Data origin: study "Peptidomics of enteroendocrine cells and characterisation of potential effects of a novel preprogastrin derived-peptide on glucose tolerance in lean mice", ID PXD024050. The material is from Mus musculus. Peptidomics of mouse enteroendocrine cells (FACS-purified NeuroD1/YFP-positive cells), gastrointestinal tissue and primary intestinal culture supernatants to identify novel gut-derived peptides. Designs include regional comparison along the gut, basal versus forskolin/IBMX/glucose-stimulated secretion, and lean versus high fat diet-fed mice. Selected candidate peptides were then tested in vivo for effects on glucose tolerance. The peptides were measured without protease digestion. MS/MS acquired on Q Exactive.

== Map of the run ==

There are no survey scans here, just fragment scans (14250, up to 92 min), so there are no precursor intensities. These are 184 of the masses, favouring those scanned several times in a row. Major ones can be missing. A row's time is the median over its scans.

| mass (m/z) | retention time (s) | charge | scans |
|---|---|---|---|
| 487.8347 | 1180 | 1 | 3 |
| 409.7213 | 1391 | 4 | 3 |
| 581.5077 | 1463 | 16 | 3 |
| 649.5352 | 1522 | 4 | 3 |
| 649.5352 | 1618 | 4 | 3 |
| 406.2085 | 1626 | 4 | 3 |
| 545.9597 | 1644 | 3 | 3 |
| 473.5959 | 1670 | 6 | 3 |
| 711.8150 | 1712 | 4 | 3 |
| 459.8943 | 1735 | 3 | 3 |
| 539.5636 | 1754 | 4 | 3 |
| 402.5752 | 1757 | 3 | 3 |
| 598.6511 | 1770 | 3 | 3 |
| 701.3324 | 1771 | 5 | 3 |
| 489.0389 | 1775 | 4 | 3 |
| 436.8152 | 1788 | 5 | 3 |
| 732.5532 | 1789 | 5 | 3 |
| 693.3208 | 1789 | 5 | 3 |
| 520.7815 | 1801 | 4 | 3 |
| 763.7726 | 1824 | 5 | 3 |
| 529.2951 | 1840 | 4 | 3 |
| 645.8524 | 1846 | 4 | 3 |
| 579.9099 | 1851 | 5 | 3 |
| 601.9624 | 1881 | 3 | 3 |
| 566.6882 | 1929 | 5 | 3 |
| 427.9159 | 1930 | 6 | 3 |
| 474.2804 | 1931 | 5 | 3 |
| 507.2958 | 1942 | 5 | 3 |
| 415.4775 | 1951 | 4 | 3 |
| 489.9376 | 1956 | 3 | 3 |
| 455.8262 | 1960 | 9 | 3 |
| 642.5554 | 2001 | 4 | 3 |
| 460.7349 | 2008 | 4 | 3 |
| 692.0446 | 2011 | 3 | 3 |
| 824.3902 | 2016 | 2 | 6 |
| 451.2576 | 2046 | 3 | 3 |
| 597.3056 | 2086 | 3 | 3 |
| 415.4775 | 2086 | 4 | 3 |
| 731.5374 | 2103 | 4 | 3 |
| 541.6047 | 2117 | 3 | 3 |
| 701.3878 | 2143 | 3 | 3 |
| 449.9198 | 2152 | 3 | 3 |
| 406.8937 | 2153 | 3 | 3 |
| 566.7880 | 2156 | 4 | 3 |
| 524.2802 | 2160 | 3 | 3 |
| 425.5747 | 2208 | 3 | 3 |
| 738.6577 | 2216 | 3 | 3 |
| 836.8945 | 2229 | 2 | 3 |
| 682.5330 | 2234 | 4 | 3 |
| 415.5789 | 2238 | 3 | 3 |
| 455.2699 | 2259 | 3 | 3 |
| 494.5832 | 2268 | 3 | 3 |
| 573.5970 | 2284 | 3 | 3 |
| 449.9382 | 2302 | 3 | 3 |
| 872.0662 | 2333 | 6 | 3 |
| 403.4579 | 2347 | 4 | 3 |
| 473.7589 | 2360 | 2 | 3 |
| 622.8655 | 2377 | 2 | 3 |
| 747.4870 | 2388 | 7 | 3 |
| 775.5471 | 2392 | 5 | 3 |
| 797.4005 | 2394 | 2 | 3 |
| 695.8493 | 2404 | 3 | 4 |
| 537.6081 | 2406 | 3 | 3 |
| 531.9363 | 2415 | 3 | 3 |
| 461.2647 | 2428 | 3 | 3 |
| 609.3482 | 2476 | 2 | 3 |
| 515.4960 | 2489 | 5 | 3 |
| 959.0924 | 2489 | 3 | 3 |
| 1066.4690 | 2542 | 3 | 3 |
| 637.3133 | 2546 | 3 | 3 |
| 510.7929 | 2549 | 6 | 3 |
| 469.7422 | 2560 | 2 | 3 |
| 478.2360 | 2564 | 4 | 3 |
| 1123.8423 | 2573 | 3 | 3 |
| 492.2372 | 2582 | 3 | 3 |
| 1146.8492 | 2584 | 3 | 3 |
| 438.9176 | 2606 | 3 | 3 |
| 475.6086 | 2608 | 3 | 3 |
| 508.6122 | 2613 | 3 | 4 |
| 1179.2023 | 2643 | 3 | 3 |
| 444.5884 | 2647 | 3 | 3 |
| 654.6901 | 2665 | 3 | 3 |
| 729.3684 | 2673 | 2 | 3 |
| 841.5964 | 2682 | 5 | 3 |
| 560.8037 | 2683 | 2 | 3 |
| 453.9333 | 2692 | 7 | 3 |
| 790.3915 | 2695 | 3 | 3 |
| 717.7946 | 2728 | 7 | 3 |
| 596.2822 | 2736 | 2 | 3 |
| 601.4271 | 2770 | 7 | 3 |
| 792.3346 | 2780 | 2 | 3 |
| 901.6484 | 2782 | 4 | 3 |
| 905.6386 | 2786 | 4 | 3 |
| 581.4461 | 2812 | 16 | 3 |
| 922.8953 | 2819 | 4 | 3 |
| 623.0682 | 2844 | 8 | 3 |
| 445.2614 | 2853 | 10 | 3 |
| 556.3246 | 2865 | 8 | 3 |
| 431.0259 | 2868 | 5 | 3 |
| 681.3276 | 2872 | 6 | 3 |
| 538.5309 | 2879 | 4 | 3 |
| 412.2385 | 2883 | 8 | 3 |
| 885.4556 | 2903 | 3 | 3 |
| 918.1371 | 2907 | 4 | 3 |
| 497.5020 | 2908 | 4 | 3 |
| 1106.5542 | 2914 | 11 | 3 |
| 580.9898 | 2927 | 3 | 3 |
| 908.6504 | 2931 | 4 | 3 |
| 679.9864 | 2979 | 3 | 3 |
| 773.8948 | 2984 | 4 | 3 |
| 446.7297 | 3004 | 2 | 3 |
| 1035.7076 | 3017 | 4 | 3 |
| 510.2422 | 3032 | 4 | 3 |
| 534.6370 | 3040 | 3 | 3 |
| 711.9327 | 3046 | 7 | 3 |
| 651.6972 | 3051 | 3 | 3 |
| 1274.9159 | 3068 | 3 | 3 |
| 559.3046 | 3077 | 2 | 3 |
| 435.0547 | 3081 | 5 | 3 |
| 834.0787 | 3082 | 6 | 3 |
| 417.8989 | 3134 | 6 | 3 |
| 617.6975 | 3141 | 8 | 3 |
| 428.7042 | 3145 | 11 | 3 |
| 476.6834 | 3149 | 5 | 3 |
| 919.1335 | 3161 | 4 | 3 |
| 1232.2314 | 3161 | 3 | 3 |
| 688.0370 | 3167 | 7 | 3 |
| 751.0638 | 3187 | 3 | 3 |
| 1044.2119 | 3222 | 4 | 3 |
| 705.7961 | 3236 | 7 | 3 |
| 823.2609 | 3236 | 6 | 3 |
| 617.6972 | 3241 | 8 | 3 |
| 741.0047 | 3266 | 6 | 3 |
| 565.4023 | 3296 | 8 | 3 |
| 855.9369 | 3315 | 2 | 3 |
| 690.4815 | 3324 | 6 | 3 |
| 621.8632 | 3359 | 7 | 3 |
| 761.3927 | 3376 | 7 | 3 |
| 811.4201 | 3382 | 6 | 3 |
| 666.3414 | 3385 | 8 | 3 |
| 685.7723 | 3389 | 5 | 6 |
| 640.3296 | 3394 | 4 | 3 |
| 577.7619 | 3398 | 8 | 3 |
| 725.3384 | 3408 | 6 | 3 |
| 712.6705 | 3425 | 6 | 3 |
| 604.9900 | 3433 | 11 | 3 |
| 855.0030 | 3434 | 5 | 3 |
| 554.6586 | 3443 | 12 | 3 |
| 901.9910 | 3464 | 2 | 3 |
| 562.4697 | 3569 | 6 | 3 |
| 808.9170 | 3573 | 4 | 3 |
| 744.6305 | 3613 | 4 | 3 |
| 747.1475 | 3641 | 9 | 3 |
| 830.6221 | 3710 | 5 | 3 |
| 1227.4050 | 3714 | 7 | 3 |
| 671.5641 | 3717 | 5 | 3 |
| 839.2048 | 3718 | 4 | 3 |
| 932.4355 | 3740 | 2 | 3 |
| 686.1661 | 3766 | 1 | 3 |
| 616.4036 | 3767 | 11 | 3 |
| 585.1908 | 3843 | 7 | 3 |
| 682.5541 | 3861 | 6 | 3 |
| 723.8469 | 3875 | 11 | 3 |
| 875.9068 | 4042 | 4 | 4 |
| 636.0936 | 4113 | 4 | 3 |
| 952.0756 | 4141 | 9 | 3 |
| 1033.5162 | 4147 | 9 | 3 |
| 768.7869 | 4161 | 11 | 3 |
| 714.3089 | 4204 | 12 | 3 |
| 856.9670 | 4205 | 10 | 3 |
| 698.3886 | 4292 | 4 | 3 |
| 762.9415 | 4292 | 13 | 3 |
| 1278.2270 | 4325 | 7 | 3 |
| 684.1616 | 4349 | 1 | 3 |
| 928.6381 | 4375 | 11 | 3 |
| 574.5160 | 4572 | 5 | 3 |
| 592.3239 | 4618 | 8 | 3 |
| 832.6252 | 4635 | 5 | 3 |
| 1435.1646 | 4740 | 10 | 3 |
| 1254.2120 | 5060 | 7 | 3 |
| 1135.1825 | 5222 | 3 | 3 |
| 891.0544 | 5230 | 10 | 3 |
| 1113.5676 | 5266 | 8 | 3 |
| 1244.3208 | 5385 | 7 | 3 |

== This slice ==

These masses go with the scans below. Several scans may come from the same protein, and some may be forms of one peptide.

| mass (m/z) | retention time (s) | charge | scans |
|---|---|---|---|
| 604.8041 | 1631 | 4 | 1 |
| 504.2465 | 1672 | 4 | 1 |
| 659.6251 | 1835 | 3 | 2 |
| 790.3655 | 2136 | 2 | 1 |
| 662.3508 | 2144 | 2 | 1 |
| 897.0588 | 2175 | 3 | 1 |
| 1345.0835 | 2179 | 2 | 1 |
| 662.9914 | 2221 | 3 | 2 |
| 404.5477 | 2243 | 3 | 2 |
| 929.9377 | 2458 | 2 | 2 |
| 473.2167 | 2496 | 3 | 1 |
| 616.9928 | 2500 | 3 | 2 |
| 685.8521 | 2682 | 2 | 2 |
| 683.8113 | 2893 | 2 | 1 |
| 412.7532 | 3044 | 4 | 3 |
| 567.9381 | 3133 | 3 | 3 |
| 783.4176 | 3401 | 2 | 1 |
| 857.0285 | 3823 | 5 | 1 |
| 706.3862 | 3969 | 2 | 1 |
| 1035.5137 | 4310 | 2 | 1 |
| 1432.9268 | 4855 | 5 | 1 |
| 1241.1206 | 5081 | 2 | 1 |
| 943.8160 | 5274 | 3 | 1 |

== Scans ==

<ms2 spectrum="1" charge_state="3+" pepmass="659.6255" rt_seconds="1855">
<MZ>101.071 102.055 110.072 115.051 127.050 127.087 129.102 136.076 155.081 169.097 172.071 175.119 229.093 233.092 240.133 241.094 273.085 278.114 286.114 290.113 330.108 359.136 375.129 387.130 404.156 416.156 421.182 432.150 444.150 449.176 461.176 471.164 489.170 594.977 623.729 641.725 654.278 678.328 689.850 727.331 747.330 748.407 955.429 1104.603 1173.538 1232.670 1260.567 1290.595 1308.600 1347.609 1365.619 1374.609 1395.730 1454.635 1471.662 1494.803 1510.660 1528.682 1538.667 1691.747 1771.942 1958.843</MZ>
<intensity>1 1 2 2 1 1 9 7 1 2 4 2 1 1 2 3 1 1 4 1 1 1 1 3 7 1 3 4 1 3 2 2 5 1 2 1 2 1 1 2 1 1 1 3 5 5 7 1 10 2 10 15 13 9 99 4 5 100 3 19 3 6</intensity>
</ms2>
Top hit: GGGGGGDPGGGQRAFTAAAGAAGC(cam), probability 0.90
Peak identities: 101.071 is imm(Q) | 115.051 is b2 | 172.071 is b3 | 229.093 is b4 | 286.114 is b5 | 727.331 is b18-H2O²⁺ | 1290.595 is y14-H2O | 1308.600 is y14 | 1347.609 is y15-H2O | 1365.619 is y15 | 1454.635 is b18-NH3 | 1471.662 is b18 | 1691.747 is y19
Another precursor seems to contribute: GGGNYGPGGSGGSGGYGGRSRY, 3+, precursor 659.62. Ions: 449.176 is b5 | 1173.538 is y12 | 1260.567 is y13 | 1374.609 is y15 | 1528.682 is y17

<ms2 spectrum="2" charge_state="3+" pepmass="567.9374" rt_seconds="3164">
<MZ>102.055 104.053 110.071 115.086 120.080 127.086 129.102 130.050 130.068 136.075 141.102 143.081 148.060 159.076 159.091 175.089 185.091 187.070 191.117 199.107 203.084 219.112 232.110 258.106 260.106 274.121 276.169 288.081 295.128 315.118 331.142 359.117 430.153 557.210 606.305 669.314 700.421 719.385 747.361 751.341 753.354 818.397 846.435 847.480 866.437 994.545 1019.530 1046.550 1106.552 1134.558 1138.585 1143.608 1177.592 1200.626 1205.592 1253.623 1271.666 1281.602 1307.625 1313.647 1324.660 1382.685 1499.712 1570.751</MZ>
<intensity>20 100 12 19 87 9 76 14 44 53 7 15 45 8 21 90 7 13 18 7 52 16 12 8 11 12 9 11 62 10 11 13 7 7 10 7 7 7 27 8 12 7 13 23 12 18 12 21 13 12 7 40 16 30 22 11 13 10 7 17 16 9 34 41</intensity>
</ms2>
Top hit: MAADGDFKIKC(cam)VAFE, probability 0.99
Peak identities: 102.055 is imm(E) | 104.053 is imm(M) | 115.086 is int(AA-CO) | 120.080 is imm(F) | 130.050 is y1-H2O | 143.081 is int(AA) | 148.060 is y1 | 159.076 is int(AD-CO) | 175.089 is a2 | 187.070 is int(AD) | 191.117 is int(AF-CO) | 203.084 is b2 | 219.112 is int(AF) | 232.110 is int(C(cam)V-CO) | 258.106 is int(AAD) | 260.106 is int(C(cam)V) | 274.121 is b3 | 276.169 is int(FK) | 288.081 is int(DGD) | 295.128 is y2 | 331.142 is int(C(cam)VA) | 359.117 is int(ADGD) | 753.354 is y6 | 866.437 is y7 | 1313.647 is y11 | 1499.712 is y13 | 1570.751 is y14
Another precursor seems to contribute: QQMWISKQEYDEAGPSIVHRKC(cam)F, 5+, precursor 568.27. Ions: 846.435 is y6 | 1046.550 is y8 | 1143.608 is y9 | 1200.626 is y10 | 1271.666 is y11

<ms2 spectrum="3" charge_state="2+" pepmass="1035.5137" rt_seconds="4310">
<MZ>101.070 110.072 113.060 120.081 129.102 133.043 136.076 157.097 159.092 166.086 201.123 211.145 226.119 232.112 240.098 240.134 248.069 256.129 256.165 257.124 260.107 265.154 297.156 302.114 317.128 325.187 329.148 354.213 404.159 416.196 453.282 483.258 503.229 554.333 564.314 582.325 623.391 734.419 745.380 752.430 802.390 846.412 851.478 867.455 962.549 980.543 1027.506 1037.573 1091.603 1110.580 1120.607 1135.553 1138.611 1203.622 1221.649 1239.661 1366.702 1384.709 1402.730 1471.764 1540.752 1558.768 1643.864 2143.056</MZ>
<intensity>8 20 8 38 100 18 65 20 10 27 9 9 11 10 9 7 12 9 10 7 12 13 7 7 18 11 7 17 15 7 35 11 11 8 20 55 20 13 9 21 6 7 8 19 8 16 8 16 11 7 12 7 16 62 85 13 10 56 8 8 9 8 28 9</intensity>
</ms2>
Top hit: (ac)-SKGPAVGIDLGTTYSC(cam)VGVF, probability 0.99
Peak identities: 120.081 is imm(F) | 129.102 is int(VG-CO) | 133.043 is imm(C(cam)) | 136.076 is imm(Y) | 157.097 is int(VG) | 166.086 is y1 | 226.119 is int(GPA) | 232.112 is int(C(cam)V-CO) | 240.134 is b2-H2O | 248.069 is int(SC(cam)) | 256.165 is int(VGV) | 260.107 is int(C(cam)V) | 265.154 is y2 | 297.156 is b3-H2O | 317.128 is int(C(cam)VG) | 325.187 is int(GPAV) | 354.213 is int(KGPA) | 404.159 is int(SC(cam)VG) | 416.196 is int(C(cam)VGV) | 483.258 is b5 | 554.333 is a6 | 564.314 is b6-H2O | 582.325 is b6 | 734.419 is b8-H2O | 745.380 is b15²⁺ | 752.430 is b8 | 867.455 is b9 | 980.543 is b10 | 1037.573 is b11 | 1120.607 is b12-H2O | 1138.611 is b12 | 1221.649 is b13-H2O | 1239.661 is b13 | 1384.709 is b14-H2O | 1402.730 is b14

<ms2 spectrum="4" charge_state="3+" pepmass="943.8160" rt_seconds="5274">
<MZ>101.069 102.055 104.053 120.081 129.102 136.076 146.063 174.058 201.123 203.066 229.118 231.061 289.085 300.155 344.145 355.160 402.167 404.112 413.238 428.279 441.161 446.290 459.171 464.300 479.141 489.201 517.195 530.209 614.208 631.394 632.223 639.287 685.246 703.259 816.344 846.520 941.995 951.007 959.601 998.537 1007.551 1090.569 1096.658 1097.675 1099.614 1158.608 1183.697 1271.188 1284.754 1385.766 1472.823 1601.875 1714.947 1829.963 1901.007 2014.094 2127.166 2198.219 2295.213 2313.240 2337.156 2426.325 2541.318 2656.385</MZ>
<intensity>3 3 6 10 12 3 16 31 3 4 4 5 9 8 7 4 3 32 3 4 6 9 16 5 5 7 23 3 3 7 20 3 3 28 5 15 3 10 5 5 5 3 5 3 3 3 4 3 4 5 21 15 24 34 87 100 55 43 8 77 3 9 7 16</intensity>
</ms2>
Top hit: not identified

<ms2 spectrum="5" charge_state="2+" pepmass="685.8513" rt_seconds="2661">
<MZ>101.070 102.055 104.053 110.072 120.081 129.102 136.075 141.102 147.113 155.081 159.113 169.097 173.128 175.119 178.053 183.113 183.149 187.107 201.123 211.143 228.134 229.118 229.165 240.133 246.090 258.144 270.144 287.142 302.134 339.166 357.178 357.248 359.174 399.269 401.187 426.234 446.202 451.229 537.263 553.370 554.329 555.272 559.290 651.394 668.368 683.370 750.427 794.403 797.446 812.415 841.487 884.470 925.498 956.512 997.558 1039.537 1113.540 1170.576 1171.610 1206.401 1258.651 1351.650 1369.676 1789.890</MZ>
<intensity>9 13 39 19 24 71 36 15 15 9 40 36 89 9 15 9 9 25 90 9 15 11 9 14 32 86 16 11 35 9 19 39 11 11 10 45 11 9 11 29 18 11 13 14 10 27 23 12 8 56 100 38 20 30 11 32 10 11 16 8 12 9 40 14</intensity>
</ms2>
Top hit: SLMNLEEKPAPAA, probability 0.99
Peak identities: 102.055 is imm(E) | 104.053 is imm(M) | 173.128 is a2 | 183.113 is b2-H2O | 201.123 is b2 | 240.133 is y3-H2O | 258.144 is y3 | 339.166 is int(NLE-H2O) | 357.178 is int(NLE) | 359.174 is int(LMN) | 426.234 is y5 | 446.202 is b4 | 554.329 is y6 | 559.290 is b5 | 683.370 is y7 | 794.403 is y8-H2O | 812.415 is y8 | 925.498 is y9 | 1039.537 is y10 | 1170.576 is y11
Another precursor seems to contribute: ISSSISEDPVPIK, 2+, precursor 686.37. Ions: 147.113 is y1 | 357.248 is y3 | 553.370 is y5 | 884.470 is y8 | 997.558 is y9 | 1171.610 is y11 | 1258.651 is y12

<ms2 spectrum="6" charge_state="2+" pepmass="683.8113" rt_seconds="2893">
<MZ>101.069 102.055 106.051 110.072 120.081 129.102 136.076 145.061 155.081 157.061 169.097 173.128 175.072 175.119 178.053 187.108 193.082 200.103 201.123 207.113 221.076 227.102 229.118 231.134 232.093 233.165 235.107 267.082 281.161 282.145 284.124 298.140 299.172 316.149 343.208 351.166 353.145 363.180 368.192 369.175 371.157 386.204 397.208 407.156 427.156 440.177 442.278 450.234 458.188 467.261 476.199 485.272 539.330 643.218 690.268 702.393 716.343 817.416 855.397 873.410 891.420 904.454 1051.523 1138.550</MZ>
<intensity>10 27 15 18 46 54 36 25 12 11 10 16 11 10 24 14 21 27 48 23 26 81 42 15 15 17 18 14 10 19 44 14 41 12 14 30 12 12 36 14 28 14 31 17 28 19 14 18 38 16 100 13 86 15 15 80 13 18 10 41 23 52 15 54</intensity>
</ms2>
Top hit: QAVSVSFGDPEGSS, probability 0.99
Peak identities: 101.069 is a1 | 102.055 is imm(E) | 106.051 is y1 | 120.081 is imm(F) | 175.072 is y2-H2O | 193.082 is y2 | 200.103 is b2 | 232.093 is y3-H2O | 281.161 is b3-H2O | 282.145 is b3-NH3 | 284.124 is int(PEG) | 299.172 is b3 | 368.192 is b4-H2O | 369.175 is b4-NH3 | 371.157 is int(PEGS) | 386.204 is b4 | 407.156 is int(SFGD) | 458.188 is y5-H2O | 467.261 is b5-H2O | 476.199 is y5 | 485.272 is b5 | 873.410 is b9-H2O | 891.420 is b9
Another precursor seems to contribute: VESFSDYPPLGR, 2+, precursor 683.84. Ions: 175.119 is y1 | 229.118 is b2 | 316.149 is b3 | 442.278 is y4 | 539.330 is y5 | 702.393 is y6 | 817.416 is y7 | 904.454 is y8 | 1051.523 is y9 | 1138.550 is y10

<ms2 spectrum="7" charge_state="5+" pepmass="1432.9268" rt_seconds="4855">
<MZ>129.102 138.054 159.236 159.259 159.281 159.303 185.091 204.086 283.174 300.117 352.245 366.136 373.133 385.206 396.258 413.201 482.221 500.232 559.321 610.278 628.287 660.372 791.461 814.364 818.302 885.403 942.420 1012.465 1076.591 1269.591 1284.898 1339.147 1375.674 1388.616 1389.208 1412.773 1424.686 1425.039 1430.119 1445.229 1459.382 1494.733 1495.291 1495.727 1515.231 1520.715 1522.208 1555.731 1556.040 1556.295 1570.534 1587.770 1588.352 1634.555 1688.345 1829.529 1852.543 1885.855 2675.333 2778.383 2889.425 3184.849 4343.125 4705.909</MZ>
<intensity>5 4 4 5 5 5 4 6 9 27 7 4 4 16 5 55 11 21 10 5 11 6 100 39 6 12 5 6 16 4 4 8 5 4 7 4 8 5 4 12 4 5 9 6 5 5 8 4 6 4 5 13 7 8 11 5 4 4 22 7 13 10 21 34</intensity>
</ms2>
Top hit: none found

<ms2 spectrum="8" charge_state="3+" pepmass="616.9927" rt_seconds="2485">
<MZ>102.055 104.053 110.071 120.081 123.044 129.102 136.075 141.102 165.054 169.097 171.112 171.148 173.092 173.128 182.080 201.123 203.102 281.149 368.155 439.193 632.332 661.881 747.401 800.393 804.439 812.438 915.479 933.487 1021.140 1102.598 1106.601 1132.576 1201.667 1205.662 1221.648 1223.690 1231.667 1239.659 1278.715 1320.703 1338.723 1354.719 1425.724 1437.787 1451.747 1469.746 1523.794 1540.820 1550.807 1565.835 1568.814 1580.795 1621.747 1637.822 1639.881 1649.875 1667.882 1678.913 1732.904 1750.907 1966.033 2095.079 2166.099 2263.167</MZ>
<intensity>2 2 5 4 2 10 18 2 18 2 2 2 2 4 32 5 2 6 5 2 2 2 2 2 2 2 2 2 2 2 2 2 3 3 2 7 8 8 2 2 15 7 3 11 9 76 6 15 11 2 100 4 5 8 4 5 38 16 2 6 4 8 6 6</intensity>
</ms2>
Top hit: TEHAKRKTVTAMDVVY, probability 0.90
Peak identities: 102.055 is imm(E) | 104.053 is imm(M) | 110.071 is imm(H) | 136.075 is imm(Y) | 173.092 is int(TA) | 173.128 is int(TV-CO) | 182.080 is y1 | 201.123 is int(TV) | 203.102 is a2 | 281.149 is y2 | 368.155 is b3 | 439.193 is b4 | 1205.662 is b11-H2O | 1223.690 is b11 | 1354.719 is b12 | 1451.747 is b13-H2O | 1469.746 is b13 | 1540.820 is a14 | 1550.807 is b14-H2O | 1568.814 is b14 | 1639.881 is a15 | 1649.875 is b15-H2O | 1667.882 is b15

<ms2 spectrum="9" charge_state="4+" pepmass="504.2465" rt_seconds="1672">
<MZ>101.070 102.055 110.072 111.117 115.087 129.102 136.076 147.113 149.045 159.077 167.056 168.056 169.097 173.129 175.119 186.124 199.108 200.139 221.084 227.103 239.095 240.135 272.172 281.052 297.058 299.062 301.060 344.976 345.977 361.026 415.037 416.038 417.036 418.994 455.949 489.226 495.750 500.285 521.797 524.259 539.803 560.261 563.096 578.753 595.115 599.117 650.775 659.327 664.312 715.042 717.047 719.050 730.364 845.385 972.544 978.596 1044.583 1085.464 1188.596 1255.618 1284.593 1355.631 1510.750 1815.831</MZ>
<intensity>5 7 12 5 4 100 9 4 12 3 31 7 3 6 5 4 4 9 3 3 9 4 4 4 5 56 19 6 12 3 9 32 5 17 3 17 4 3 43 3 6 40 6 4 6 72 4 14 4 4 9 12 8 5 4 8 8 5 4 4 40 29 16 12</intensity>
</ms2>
Top hit: AKVTGKEASC(cam)HDAVAGC(cam)PR, probability 0.99
Peak identities: 102.055 is imm(E) | 110.072 is imm(H) | 175.119 is y1 | 200.139 is b2 | 272.172 is y2 | 489.226 is y4 | 560.261 is y5 | 650.775 is y12²⁺ | 659.327 is y6 | 730.364 is y7 | 845.385 is y8 | 1284.593 is b12 | 1355.631 is b13

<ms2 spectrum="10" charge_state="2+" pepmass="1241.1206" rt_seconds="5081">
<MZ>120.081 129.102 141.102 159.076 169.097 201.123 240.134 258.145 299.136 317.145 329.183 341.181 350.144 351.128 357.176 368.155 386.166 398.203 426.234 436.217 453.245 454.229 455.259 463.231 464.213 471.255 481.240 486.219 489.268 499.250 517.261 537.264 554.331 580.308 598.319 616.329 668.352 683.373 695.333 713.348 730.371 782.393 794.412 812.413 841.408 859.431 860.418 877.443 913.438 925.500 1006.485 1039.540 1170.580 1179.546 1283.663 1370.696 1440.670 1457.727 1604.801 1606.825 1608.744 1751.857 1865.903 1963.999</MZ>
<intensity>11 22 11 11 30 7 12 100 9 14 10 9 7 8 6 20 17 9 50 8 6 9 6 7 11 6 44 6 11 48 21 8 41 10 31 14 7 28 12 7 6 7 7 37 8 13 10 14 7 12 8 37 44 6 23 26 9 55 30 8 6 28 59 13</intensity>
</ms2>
Compared with scan 5, this peptide measures about 1110.54 Da heavier. Recurring here: that scan's y3, y5, y6, y7, y8, y9, y10 and y11.
Top hit: SAGTSLVNFFSSLMNLEEKPAPAA, probability 0.99
Peak identities: 120.081 is imm(F) | 141.102 is int(PA-CO) | 159.076 is b2 | 169.097 is int(PA) | 201.123 is int(SL) | 240.134 is y3-H2O | 258.145 is y3 | 299.136 is b4-H2O | 317.145 is b4 | 329.183 is y4 | 357.176 is int(NLE) | 386.166 is b5-H2O | 426.234 is y5 | 486.219 is int(NLEE) | 489.268 is a6 | 499.250 is b6-H2O | 517.261 is b6 | 554.331 is y6 | 598.319 is b7-H2O | 616.329 is b7 | 683.373 is y7 | 713.348 is b8-NH3 | 730.371 is b8 | 812.413 is y8 | 859.431 is b9-H2O | 860.418 is b9-NH3 | 877.443 is b9 | 925.500 is y9 | 1039.540 is y10 | 1170.580 is y11 | 1283.663 is y12 | 1370.696 is y13 | 1457.727 is y14 | 1604.801 is y15 | 1751.857 is y16 | 1865.903 is y17

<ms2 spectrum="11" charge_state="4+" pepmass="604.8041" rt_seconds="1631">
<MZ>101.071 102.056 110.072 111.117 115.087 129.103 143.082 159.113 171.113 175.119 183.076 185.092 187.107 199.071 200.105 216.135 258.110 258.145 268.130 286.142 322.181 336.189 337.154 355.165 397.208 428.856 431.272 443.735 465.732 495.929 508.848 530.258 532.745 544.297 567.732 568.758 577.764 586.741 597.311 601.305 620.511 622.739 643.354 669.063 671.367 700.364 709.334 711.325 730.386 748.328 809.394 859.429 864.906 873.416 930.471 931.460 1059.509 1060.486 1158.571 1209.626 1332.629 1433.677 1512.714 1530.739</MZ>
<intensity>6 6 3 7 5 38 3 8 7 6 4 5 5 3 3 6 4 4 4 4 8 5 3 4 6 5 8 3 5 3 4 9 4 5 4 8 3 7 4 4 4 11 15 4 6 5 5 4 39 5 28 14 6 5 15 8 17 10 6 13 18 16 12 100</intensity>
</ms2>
Top hit: VSKSPTAQSPTSSVEAESPDQKR, probability 0.99
Peak identities: 101.071 is imm(Q) | 102.056 is imm(E) | 159.113 is a2 | 175.119 is y1 | 185.092 is int(SP) | 187.107 is b2 | 200.105 is int(AQ) | 216.135 is int(SK) | 268.130 is int(SPT-H2O) | 286.142 is int(SPT) | 322.181 is y5²⁺ | 336.189 is b7²⁺ | 431.272 is y3 | 443.735 is b9²⁺ | 465.732 is y8²⁺ | 530.258 is y9²⁺ | 643.354 is y5 | 671.367 is b7 | 730.386 is y6 | 809.394 is y15²⁺ | 859.429 is y7 | 864.906 is y16-NH3²⁺ | 873.416 is y16²⁺ | 930.471 is y8 | 1059.509 is y9 | 1158.571 is y10 | 1332.629 is y12 | 1433.677 is y13 | 1512.714 is y14-H2O | 1530.739 is y14

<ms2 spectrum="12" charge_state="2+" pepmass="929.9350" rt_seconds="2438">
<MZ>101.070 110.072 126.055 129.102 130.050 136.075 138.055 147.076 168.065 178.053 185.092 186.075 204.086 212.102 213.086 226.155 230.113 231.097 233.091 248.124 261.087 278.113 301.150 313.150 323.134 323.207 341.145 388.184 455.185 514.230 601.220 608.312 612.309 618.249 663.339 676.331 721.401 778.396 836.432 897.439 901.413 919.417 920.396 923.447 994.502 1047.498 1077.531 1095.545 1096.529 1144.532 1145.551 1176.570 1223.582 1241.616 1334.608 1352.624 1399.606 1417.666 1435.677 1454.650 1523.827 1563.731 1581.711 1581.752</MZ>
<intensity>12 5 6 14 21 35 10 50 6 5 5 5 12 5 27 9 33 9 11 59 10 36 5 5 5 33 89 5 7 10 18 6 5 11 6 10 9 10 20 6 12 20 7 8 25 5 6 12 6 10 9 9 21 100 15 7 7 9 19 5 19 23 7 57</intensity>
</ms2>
Top hit: YNPDQPPKPGMIDSATQ, probability 0.90
Peak identities: 101.070 is imm(Q) | 130.050 is y1-NH3 | 136.075 is imm(Y) | 147.076 is y1 | 185.092 is int(PD-CO) | 212.102 is int(NP) | 213.086 is int(PD) | 226.155 is int(PK) | 230.113 is y2-H2O | 231.097 is y2-NH3 | 248.124 is y2 | 261.087 is b2-NH3 | 278.113 is b2 | 301.150 is y3-H2O | 323.207 is int(PPK) | 341.145 is int(PDQ) | 388.184 is y4-H2O | 455.185 is int(NPDQ) | 514.230 is int(PGMID) | 601.220 is b5-NH3 | 612.309 is y12-H2O²⁺ | 618.249 is b5 | 663.339 is int(PDQPPK) | 676.331 is y13-H2O²⁺ | 901.413 is y9-H2O | 919.417 is y9 | 1241.616 is y12 | 1563.731 is y15-H2O | 1581.752 is y15

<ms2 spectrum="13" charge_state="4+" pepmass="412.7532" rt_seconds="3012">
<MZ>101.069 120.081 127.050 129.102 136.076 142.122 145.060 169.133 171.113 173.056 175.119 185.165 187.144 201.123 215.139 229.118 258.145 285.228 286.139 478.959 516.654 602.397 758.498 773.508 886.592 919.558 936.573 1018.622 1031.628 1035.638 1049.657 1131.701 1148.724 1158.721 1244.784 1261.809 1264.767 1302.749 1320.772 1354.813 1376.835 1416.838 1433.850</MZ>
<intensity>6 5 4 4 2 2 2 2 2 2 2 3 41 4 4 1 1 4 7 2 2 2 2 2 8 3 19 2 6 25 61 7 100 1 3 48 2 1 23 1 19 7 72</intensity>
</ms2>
Top hit: TLGDIVYKRVSKRI, probability 0.99
Peak identities: 136.076 is imm(Y) | 145.060 is int(GD-CO) | 171.113 is int(LG) | 173.056 is int(GD) | 187.144 is a2 | 201.123 is int(DI-CO) | 215.139 is b2 | 229.118 is int(DI) | 286.139 is int(LGD) | 602.397 is y5 | 758.498 is y6 | 886.592 is y7 | 1049.657 is y8 | 1131.701 is y9-NH3 | 1148.724 is y9 | 1244.784 is y10-NH3 | 1261.809 is y10 | 1376.835 is y11 | 1416.838 is y12-NH3 | 1433.850 is y12

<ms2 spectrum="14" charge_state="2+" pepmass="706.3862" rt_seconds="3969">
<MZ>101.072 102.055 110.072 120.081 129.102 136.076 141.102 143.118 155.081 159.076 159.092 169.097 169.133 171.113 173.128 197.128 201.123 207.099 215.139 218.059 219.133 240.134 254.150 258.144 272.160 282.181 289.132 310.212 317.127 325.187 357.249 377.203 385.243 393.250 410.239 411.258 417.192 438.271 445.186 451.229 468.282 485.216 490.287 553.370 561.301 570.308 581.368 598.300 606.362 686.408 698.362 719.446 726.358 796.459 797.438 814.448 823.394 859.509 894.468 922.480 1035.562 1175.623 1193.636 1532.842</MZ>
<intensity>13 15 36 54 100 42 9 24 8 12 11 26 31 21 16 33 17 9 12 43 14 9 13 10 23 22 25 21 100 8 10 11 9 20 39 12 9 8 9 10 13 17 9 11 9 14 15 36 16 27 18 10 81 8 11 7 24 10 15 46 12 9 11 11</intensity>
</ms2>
Top hit: C(cam)GVPAIQPVLTGLS, probability 0.99
Peak identities: 101.072 is imm(Q) | 201.123 is y2-H2O | 218.059 is b2 | 219.133 is y2 | 254.150 is int(GVP) | 258.144 is y3-H2O | 272.160 is int(LTG) | 282.181 is int(PAI) | 289.132 is a3 | 310.212 is int(PVL) | 317.127 is b3 | 325.187 is int(QPV) | 377.203 is y4 | 385.243 is int(LTGL) | 410.239 is int(PAIQ) | 411.258 is int(PVLT) | 438.271 is int(IQPV) | 468.282 is int(PVLTG) | 485.216 is b5 | 490.287 is y5 | 570.308 is a6 | 581.368 is int(PVLTGL) | 598.300 is b6 | 606.362 is int(PAIQPV) | 686.408 is y7 | 698.362 is a7 | 726.358 is b7 | 796.459 is y8-H2O | 797.438 is y8-NH3 | 922.480 is b9 | 1035.562 is b10 | 1175.623 is b12-H2O | 1193.636 is b12

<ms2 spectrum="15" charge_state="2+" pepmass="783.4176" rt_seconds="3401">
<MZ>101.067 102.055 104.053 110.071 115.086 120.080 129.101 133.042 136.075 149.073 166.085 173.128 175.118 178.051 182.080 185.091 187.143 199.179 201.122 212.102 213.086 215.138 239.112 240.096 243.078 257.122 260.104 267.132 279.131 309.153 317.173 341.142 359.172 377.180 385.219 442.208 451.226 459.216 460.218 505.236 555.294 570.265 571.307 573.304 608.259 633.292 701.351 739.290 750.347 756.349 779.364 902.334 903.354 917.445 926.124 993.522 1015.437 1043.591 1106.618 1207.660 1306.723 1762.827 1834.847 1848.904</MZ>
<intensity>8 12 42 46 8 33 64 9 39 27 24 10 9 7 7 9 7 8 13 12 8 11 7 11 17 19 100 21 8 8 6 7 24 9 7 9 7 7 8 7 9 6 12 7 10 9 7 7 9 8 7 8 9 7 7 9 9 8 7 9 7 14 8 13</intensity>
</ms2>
Top hit: MQVTLKTLQQQTF, probability 0.90
Peak identities: 104.053 is imm(M) | 120.080 is imm(F) | 166.085 is y1 | 243.078 is b2-NH3 | 260.104 is b2 | 267.132 is y2 | 359.172 is b3 | 377.180 is y3-H2O | 442.208 is b4-H2O | 460.218 is b4 | 505.236 is y4-H2O | 555.294 is b5-H2O | 573.304 is b5 | 633.292 is y5-H2O | 993.522 is y8 | 1043.591 is b9 | 1106.618 is y9 | 1207.660 is y10 | 1306.723 is y11

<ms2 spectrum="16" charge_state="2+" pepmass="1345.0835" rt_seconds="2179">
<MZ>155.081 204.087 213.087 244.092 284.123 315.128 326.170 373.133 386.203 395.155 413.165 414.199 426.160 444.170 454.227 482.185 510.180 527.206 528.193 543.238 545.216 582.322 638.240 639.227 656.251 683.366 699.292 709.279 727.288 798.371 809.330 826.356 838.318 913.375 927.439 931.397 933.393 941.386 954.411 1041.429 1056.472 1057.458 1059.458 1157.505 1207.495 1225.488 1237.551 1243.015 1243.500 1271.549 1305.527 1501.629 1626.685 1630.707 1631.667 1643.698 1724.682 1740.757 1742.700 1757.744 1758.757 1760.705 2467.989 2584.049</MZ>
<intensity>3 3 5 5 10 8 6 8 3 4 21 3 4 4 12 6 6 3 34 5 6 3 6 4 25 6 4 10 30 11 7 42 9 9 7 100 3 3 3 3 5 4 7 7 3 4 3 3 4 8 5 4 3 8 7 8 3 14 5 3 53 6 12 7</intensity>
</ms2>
Top hit: DPIQKTDEETNTEEQPGEEDQAVS, probability 0.90
Peak identities: 155.081 is int(PG) | 213.087 is b2 | 244.092 is int(DQ) | 284.123 is int(PGE) | 315.128 is int(DQA) | 326.170 is b3 | 373.133 is int(EDQ) | 386.203 is y4-H2O | 413.165 is int(PGEE) | 414.199 is int(DQAV) | 444.170 is int(EDQA) | 454.227 is b4 | 528.193 is int(PGEED) | 582.322 is b5 | 656.251 is int(PGEEDQ) | 683.366 is b6 | 913.375 is y9-H2O | 927.439 is b8 | 931.397 is y9 | 1041.429 is y10-H2O | 1056.472 is b9 | 1059.458 is y10 | 1207.495 is b21²⁺ | 1243.015 is b22²⁺ | 1630.707 is b14 | 1740.757 is b15-H2O | 1758.757 is b15 | 2467.989 is b22-NH3

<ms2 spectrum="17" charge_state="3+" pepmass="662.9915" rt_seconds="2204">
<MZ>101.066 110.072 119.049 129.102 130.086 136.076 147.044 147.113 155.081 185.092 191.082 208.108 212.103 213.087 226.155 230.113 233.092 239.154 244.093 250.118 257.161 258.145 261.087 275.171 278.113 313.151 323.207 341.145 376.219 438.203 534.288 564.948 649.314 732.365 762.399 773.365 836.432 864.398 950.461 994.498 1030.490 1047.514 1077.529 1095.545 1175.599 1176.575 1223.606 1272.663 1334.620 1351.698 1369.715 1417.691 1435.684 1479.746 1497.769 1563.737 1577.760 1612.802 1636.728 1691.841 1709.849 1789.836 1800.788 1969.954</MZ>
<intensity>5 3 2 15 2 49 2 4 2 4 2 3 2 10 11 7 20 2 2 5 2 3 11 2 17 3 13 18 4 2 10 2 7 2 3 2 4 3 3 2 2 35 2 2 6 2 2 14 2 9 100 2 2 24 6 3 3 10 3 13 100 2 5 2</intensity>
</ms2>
Compared with scan 12, the neutral mass is about 128.10 Da heavier. Shared peaks include scan 12's b2. Shifted by that mass: scan 12's y1 to 275.171 (y2 here), y2 to 376.219 (y3 here), y9 to 1047.514 (y10 here), y12 to 1369.715 (y13 here), y15 to 1709.849 (y16 here).
Top hit: YNPDQPPKPGMIDSATQK, probability 0.99
Peak identities: 129.102 is y1-H2O | 130.086 is y1-NH3 | 136.076 is imm(Y) | 147.113 is y1 | 155.081 is int(PG) | 185.092 is int(PD-CO) | 212.103 is int(NP) | 213.087 is int(PD) | 226.155 is int(PK) | 230.113 is int(TQ) | 244.093 is int(DQ) | 250.118 is a2 | 257.161 is y2-H2O | 258.145 is y2-NH3 | 261.087 is b2-NH3 | 275.171 is y2 | 278.113 is b2 | 323.207 is int(PPK) | 341.145 is int(PDQ) | 376.219 is y3 | 534.288 is y5 | 649.314 is y6 | 762.399 is y7 | 950.461 is y9 | 1030.490 is y10-NH3 | 1047.514 is y10 | 1175.599 is y11 | 1272.663 is y12 | 1351.698 is y13-H2O | 1369.715 is y13 | 1497.769 is y14 | 1612.802 is y15 | 1691.841 is y16-H2O | 1709.849 is y16

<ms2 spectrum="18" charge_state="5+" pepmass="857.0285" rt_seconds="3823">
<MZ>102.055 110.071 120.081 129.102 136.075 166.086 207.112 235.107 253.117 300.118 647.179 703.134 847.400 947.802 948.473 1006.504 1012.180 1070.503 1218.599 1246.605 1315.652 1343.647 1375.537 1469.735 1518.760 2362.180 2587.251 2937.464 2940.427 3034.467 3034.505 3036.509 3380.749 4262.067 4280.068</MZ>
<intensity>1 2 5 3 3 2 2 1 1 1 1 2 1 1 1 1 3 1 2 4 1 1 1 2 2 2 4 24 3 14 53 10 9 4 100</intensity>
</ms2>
Top hit: not identified

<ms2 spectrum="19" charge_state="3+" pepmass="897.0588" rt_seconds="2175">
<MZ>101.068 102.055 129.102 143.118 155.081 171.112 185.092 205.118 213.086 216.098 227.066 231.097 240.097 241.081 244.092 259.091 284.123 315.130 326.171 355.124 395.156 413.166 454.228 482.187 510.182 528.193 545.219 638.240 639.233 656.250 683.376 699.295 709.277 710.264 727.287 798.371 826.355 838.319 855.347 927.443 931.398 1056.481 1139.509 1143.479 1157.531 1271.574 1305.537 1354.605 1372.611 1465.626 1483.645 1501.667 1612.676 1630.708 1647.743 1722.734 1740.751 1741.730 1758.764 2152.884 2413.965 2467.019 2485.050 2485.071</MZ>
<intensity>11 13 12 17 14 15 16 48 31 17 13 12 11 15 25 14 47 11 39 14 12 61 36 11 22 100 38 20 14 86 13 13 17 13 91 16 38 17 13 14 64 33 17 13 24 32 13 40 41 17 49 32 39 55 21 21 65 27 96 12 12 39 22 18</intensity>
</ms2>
Same neutral mass as scan 16, in a different charge state and at about the same time. Shared peaks include that scan's b3, b4, b6, b8, b9, b14, b15 and y9.
Top hit: DPIQKTDEETNTEEQPGEEDQAVS, probability 0.99
Peak identities: 102.055 is imm(E) | 143.118 is int(AV-CO) | 155.081 is int(PG) | 171.112 is int(AV) | 185.092 is a2 | 205.118 is y2 | 213.086 is b2 | 216.098 is int(TN) | 231.097 is int(ET) | 241.081 is int(EE-H2O) | 244.092 is int(DQ) | 259.091 is int(EE) | 284.123 is int(PGE) | 315.130 is int(DQA) | 326.171 is b3 | 413.166 is int(PGEE) | 454.228 is b4 | 528.193 is int(PGEED) | 656.250 is int(PGEEDQ) | 683.376 is b6 | 927.443 is b8 | 931.398 is y9 | 1056.481 is b9 | 1139.509 is b10-H2O | 1143.479 is b20²⁺ | 1157.531 is b10 | 1271.574 is b11 | 1354.605 is b12-H2O | 1372.611 is b12 | 1483.645 is b13-H2O | 1501.667 is b13 | 1630.708 is b14 | 1740.751 is b15-H2O | 1741.730 is b15-NH3 | 1758.764 is b15 | 2467.019 is b22-H2O | 2485.050 is b22

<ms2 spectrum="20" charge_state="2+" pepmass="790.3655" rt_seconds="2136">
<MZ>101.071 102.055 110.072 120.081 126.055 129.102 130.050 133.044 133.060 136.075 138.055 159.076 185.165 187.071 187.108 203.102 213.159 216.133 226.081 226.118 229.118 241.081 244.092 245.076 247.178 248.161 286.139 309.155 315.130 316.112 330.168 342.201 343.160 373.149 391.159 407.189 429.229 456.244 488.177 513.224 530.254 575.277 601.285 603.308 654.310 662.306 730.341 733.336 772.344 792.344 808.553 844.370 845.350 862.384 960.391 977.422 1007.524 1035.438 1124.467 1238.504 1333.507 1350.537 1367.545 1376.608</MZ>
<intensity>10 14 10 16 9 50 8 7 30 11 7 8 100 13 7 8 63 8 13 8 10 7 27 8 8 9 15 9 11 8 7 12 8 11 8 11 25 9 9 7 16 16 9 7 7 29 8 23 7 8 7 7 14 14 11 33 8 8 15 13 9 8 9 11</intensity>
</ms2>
Top hit: LVENFDEASKNEAN, probability 0.99
Peak identities: 102.055 is imm(E) | 120.081 is imm(F) | 133.060 is y1 | 159.076 is int(AS) | 185.165 is a2 | 187.071 is y2-NH3 | 213.159 is b2 | 216.133 is int(SK) | 226.081 is int(EN-H2O) | 229.118 is int(VE) | 244.092 is int(EN) | 245.076 is int(DE) | 315.130 is y3-H2O | 316.112 is y3-NH3 | 342.201 is b3 | 343.160 is int(VEN) | 373.149 is int(ENF-H2O) | 391.159 is int(ENF) | 456.244 is b4 | 575.277 is y5 | 603.308 is b5 | 662.306 is y6 | 733.336 is y7 | 844.370 is y8-H2O | 845.350 is y8-NH3 | 862.384 is y8 | 960.391 is y9-NH3 | 977.422 is y9 | 1124.467 is y10 | 1238.504 is y11 | 1350.537 is y12-NH3 | 1367.545 is y12 | 1376.608 is b12

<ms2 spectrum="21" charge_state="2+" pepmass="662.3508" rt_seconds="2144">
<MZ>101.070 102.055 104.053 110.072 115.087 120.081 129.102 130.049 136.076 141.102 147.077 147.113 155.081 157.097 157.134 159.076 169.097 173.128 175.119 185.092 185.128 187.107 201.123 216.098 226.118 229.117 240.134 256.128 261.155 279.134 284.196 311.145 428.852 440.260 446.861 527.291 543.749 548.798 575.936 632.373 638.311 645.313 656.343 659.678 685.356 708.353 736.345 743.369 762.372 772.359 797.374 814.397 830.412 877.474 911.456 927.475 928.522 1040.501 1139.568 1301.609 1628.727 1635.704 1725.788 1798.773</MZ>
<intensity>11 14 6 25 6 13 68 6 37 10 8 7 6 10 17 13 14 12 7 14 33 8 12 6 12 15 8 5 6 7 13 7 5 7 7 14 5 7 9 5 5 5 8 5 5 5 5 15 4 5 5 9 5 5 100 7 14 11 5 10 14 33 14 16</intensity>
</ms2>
Top hit: ALVEPASESPRPA, probability 0.99
Peak identities: 102.055 is imm(E) | 157.134 is a2 | 169.097 is y2-H2O | 185.128 is b2 | 187.107 is y2 | 256.128 is int(PAS) | 284.196 is b3 | 440.260 is y4 | 527.291 is y5 | 656.343 is y6 | 743.369 is y7 | 797.374 is y8-NH3 | 814.397 is y8 | 911.456 is y9 | 1040.501 is y10 | 1139.568 is y11

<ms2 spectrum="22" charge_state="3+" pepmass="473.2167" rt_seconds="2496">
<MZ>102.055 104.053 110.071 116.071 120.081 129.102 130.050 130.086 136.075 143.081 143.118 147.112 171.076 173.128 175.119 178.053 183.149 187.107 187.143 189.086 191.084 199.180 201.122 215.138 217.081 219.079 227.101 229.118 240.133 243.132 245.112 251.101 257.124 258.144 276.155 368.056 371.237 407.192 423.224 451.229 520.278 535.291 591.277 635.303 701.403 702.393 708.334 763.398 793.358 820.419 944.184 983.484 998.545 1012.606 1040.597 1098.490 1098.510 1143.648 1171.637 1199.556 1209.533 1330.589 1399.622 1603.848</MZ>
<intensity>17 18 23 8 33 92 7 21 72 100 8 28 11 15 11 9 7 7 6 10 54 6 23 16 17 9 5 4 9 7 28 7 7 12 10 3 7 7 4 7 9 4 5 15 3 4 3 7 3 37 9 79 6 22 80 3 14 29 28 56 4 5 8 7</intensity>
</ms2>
Top hit: SMTDYGKDLMEK, probability 0.99
Peak identities: 102.055 is imm(E) | 104.053 is imm(M) | 129.102 is y1-H2O | 130.086 is y1-NH3 | 136.075 is imm(Y) | 147.112 is y1 | 191.084 is a2 | 219.079 is b2 | 258.144 is y2-H2O | 276.155 is y2 | 407.192 is y3 | 520.278 is y4 | 591.277 is y10-H2O²⁺ | 635.303 is y5 | 763.398 is y6 | 820.419 is y7 | 983.484 is y8 | 1098.510 is y9 | 1199.556 is y10 | 1330.589 is y11

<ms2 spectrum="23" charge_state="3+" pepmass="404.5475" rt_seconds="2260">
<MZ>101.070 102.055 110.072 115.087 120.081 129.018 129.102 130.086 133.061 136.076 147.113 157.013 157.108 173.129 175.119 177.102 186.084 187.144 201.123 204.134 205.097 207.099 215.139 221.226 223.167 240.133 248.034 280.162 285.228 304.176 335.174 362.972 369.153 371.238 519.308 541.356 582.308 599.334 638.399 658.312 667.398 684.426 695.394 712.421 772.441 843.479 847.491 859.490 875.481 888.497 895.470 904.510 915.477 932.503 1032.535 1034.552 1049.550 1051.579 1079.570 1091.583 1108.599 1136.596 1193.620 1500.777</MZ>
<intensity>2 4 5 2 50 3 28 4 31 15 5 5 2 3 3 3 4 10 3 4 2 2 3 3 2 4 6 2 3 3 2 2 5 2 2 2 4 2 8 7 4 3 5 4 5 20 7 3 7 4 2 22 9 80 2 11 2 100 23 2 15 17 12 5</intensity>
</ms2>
Top hit: RQGRTLYGFGG, probability 0.95
Peak identities: 101.070 is imm(Q) | 120.081 is imm(F) | 133.061 is y2 | 136.076 is imm(Y) | 177.102 is int(GF-CO) | 187.144 is int(TL-CO) | 205.097 is int(GF) | 215.139 is int(TL) | 371.238 is int(RTL) | 582.308 is b5-NH3 | 599.334 is b5 | 684.426 is a6 | 695.394 is b6-NH3 | 712.421 is b6 | 847.491 is a7 | 875.481 is b7 | 904.510 is a8 | 915.477 is b8-NH3 | 932.503 is b8 | 1051.579 is a9 | 1079.570 is b9 | 1108.599 is a10 | 1136.596 is b10

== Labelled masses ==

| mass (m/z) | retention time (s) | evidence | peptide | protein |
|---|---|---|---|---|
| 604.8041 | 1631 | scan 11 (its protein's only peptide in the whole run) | VSKSPTAQSPTSSVEAESPDQKR | Gramd2b (rests on one peptide) |
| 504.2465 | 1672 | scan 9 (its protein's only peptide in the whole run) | AKVTGKEASC(cam)HDAVAGC(cam)PR | Spink1 (rests on one peptide) |
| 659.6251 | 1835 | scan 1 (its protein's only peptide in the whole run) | GGGGGGDPGGGQRAFTAAAGAAGC(cam) | Shb (rests on one peptide) |
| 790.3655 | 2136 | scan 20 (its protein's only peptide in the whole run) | LVENFDEASKNEAN | Btf3 (or a close relative) (rests on one peptide) |
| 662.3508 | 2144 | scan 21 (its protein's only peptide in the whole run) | ALVEPASESPRPA | Nherf1 (rests on one peptide) |
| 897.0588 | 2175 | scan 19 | DPIQKTDEETNTEEQPGEEDQAVS | a variant or close relative of Defa4 |
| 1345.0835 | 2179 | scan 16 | DPIQKTDEETNTEEQPGEEDQAVS | a variant or close relative of Defa4 |
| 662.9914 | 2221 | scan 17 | YNPDQPPKPGMIDSATQK | Fgg |
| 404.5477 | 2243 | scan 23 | RQGRTLYGFGG | H4c1 |
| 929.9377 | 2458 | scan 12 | YNPDQPPKPGMIDSATQ | Fgg |
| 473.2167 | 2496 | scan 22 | SMTDYGKDLMEK | Apoa2 |
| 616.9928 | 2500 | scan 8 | TEHAKRKTVTAMDVVY | H4c1 |
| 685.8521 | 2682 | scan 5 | SLMNLEEKPAPAA | Apoa2 |
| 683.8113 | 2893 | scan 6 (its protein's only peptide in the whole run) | QAVSVSFGDPEGSS | Defa9 (or a close relative) (rests on one peptide) |
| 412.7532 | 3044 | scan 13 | TLGDIVYKRVSKRI | Fabp1 |
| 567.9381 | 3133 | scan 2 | MAADGDFKIKC(cam)VAFE | Lgals1 |
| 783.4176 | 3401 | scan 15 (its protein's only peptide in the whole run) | MQVTLKTLQQQTF | Rad23b (rests on one peptide) |
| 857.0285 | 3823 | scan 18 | unassigned | - |
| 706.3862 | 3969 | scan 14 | C(cam)GVPAIQPVLTGLS | Ctrb1 |
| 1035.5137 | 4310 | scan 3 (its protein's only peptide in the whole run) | (ac)-SKGPAVGIDLGTTYSC(cam)VGVF | Hspa8 (rests on one peptide) |
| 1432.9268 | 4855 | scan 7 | unassigned | - |
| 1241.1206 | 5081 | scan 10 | SAGTSLVNFFSSLMNLEEKPAPAA | Apoa2 |
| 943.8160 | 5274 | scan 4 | unassigned | - |

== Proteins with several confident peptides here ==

- Scans 5, 10 and 22: 3 peptides of Apolipoprotein A-II (Apoa2, P09813). These scans cover residues 40-51 and 78-101 of its 102 residues.
- Scans 8 and 23: 2 peptides of Histone H4 (H4c1, P62806). These scans cover residues 74-89 and 93-103 of its 103 residues.
- Scans 12 and 17: 2 peptides of Fibrinogen gamma chain (Fgg, Q8VCM7). These scans cover residues 93-110 of its 436 residues.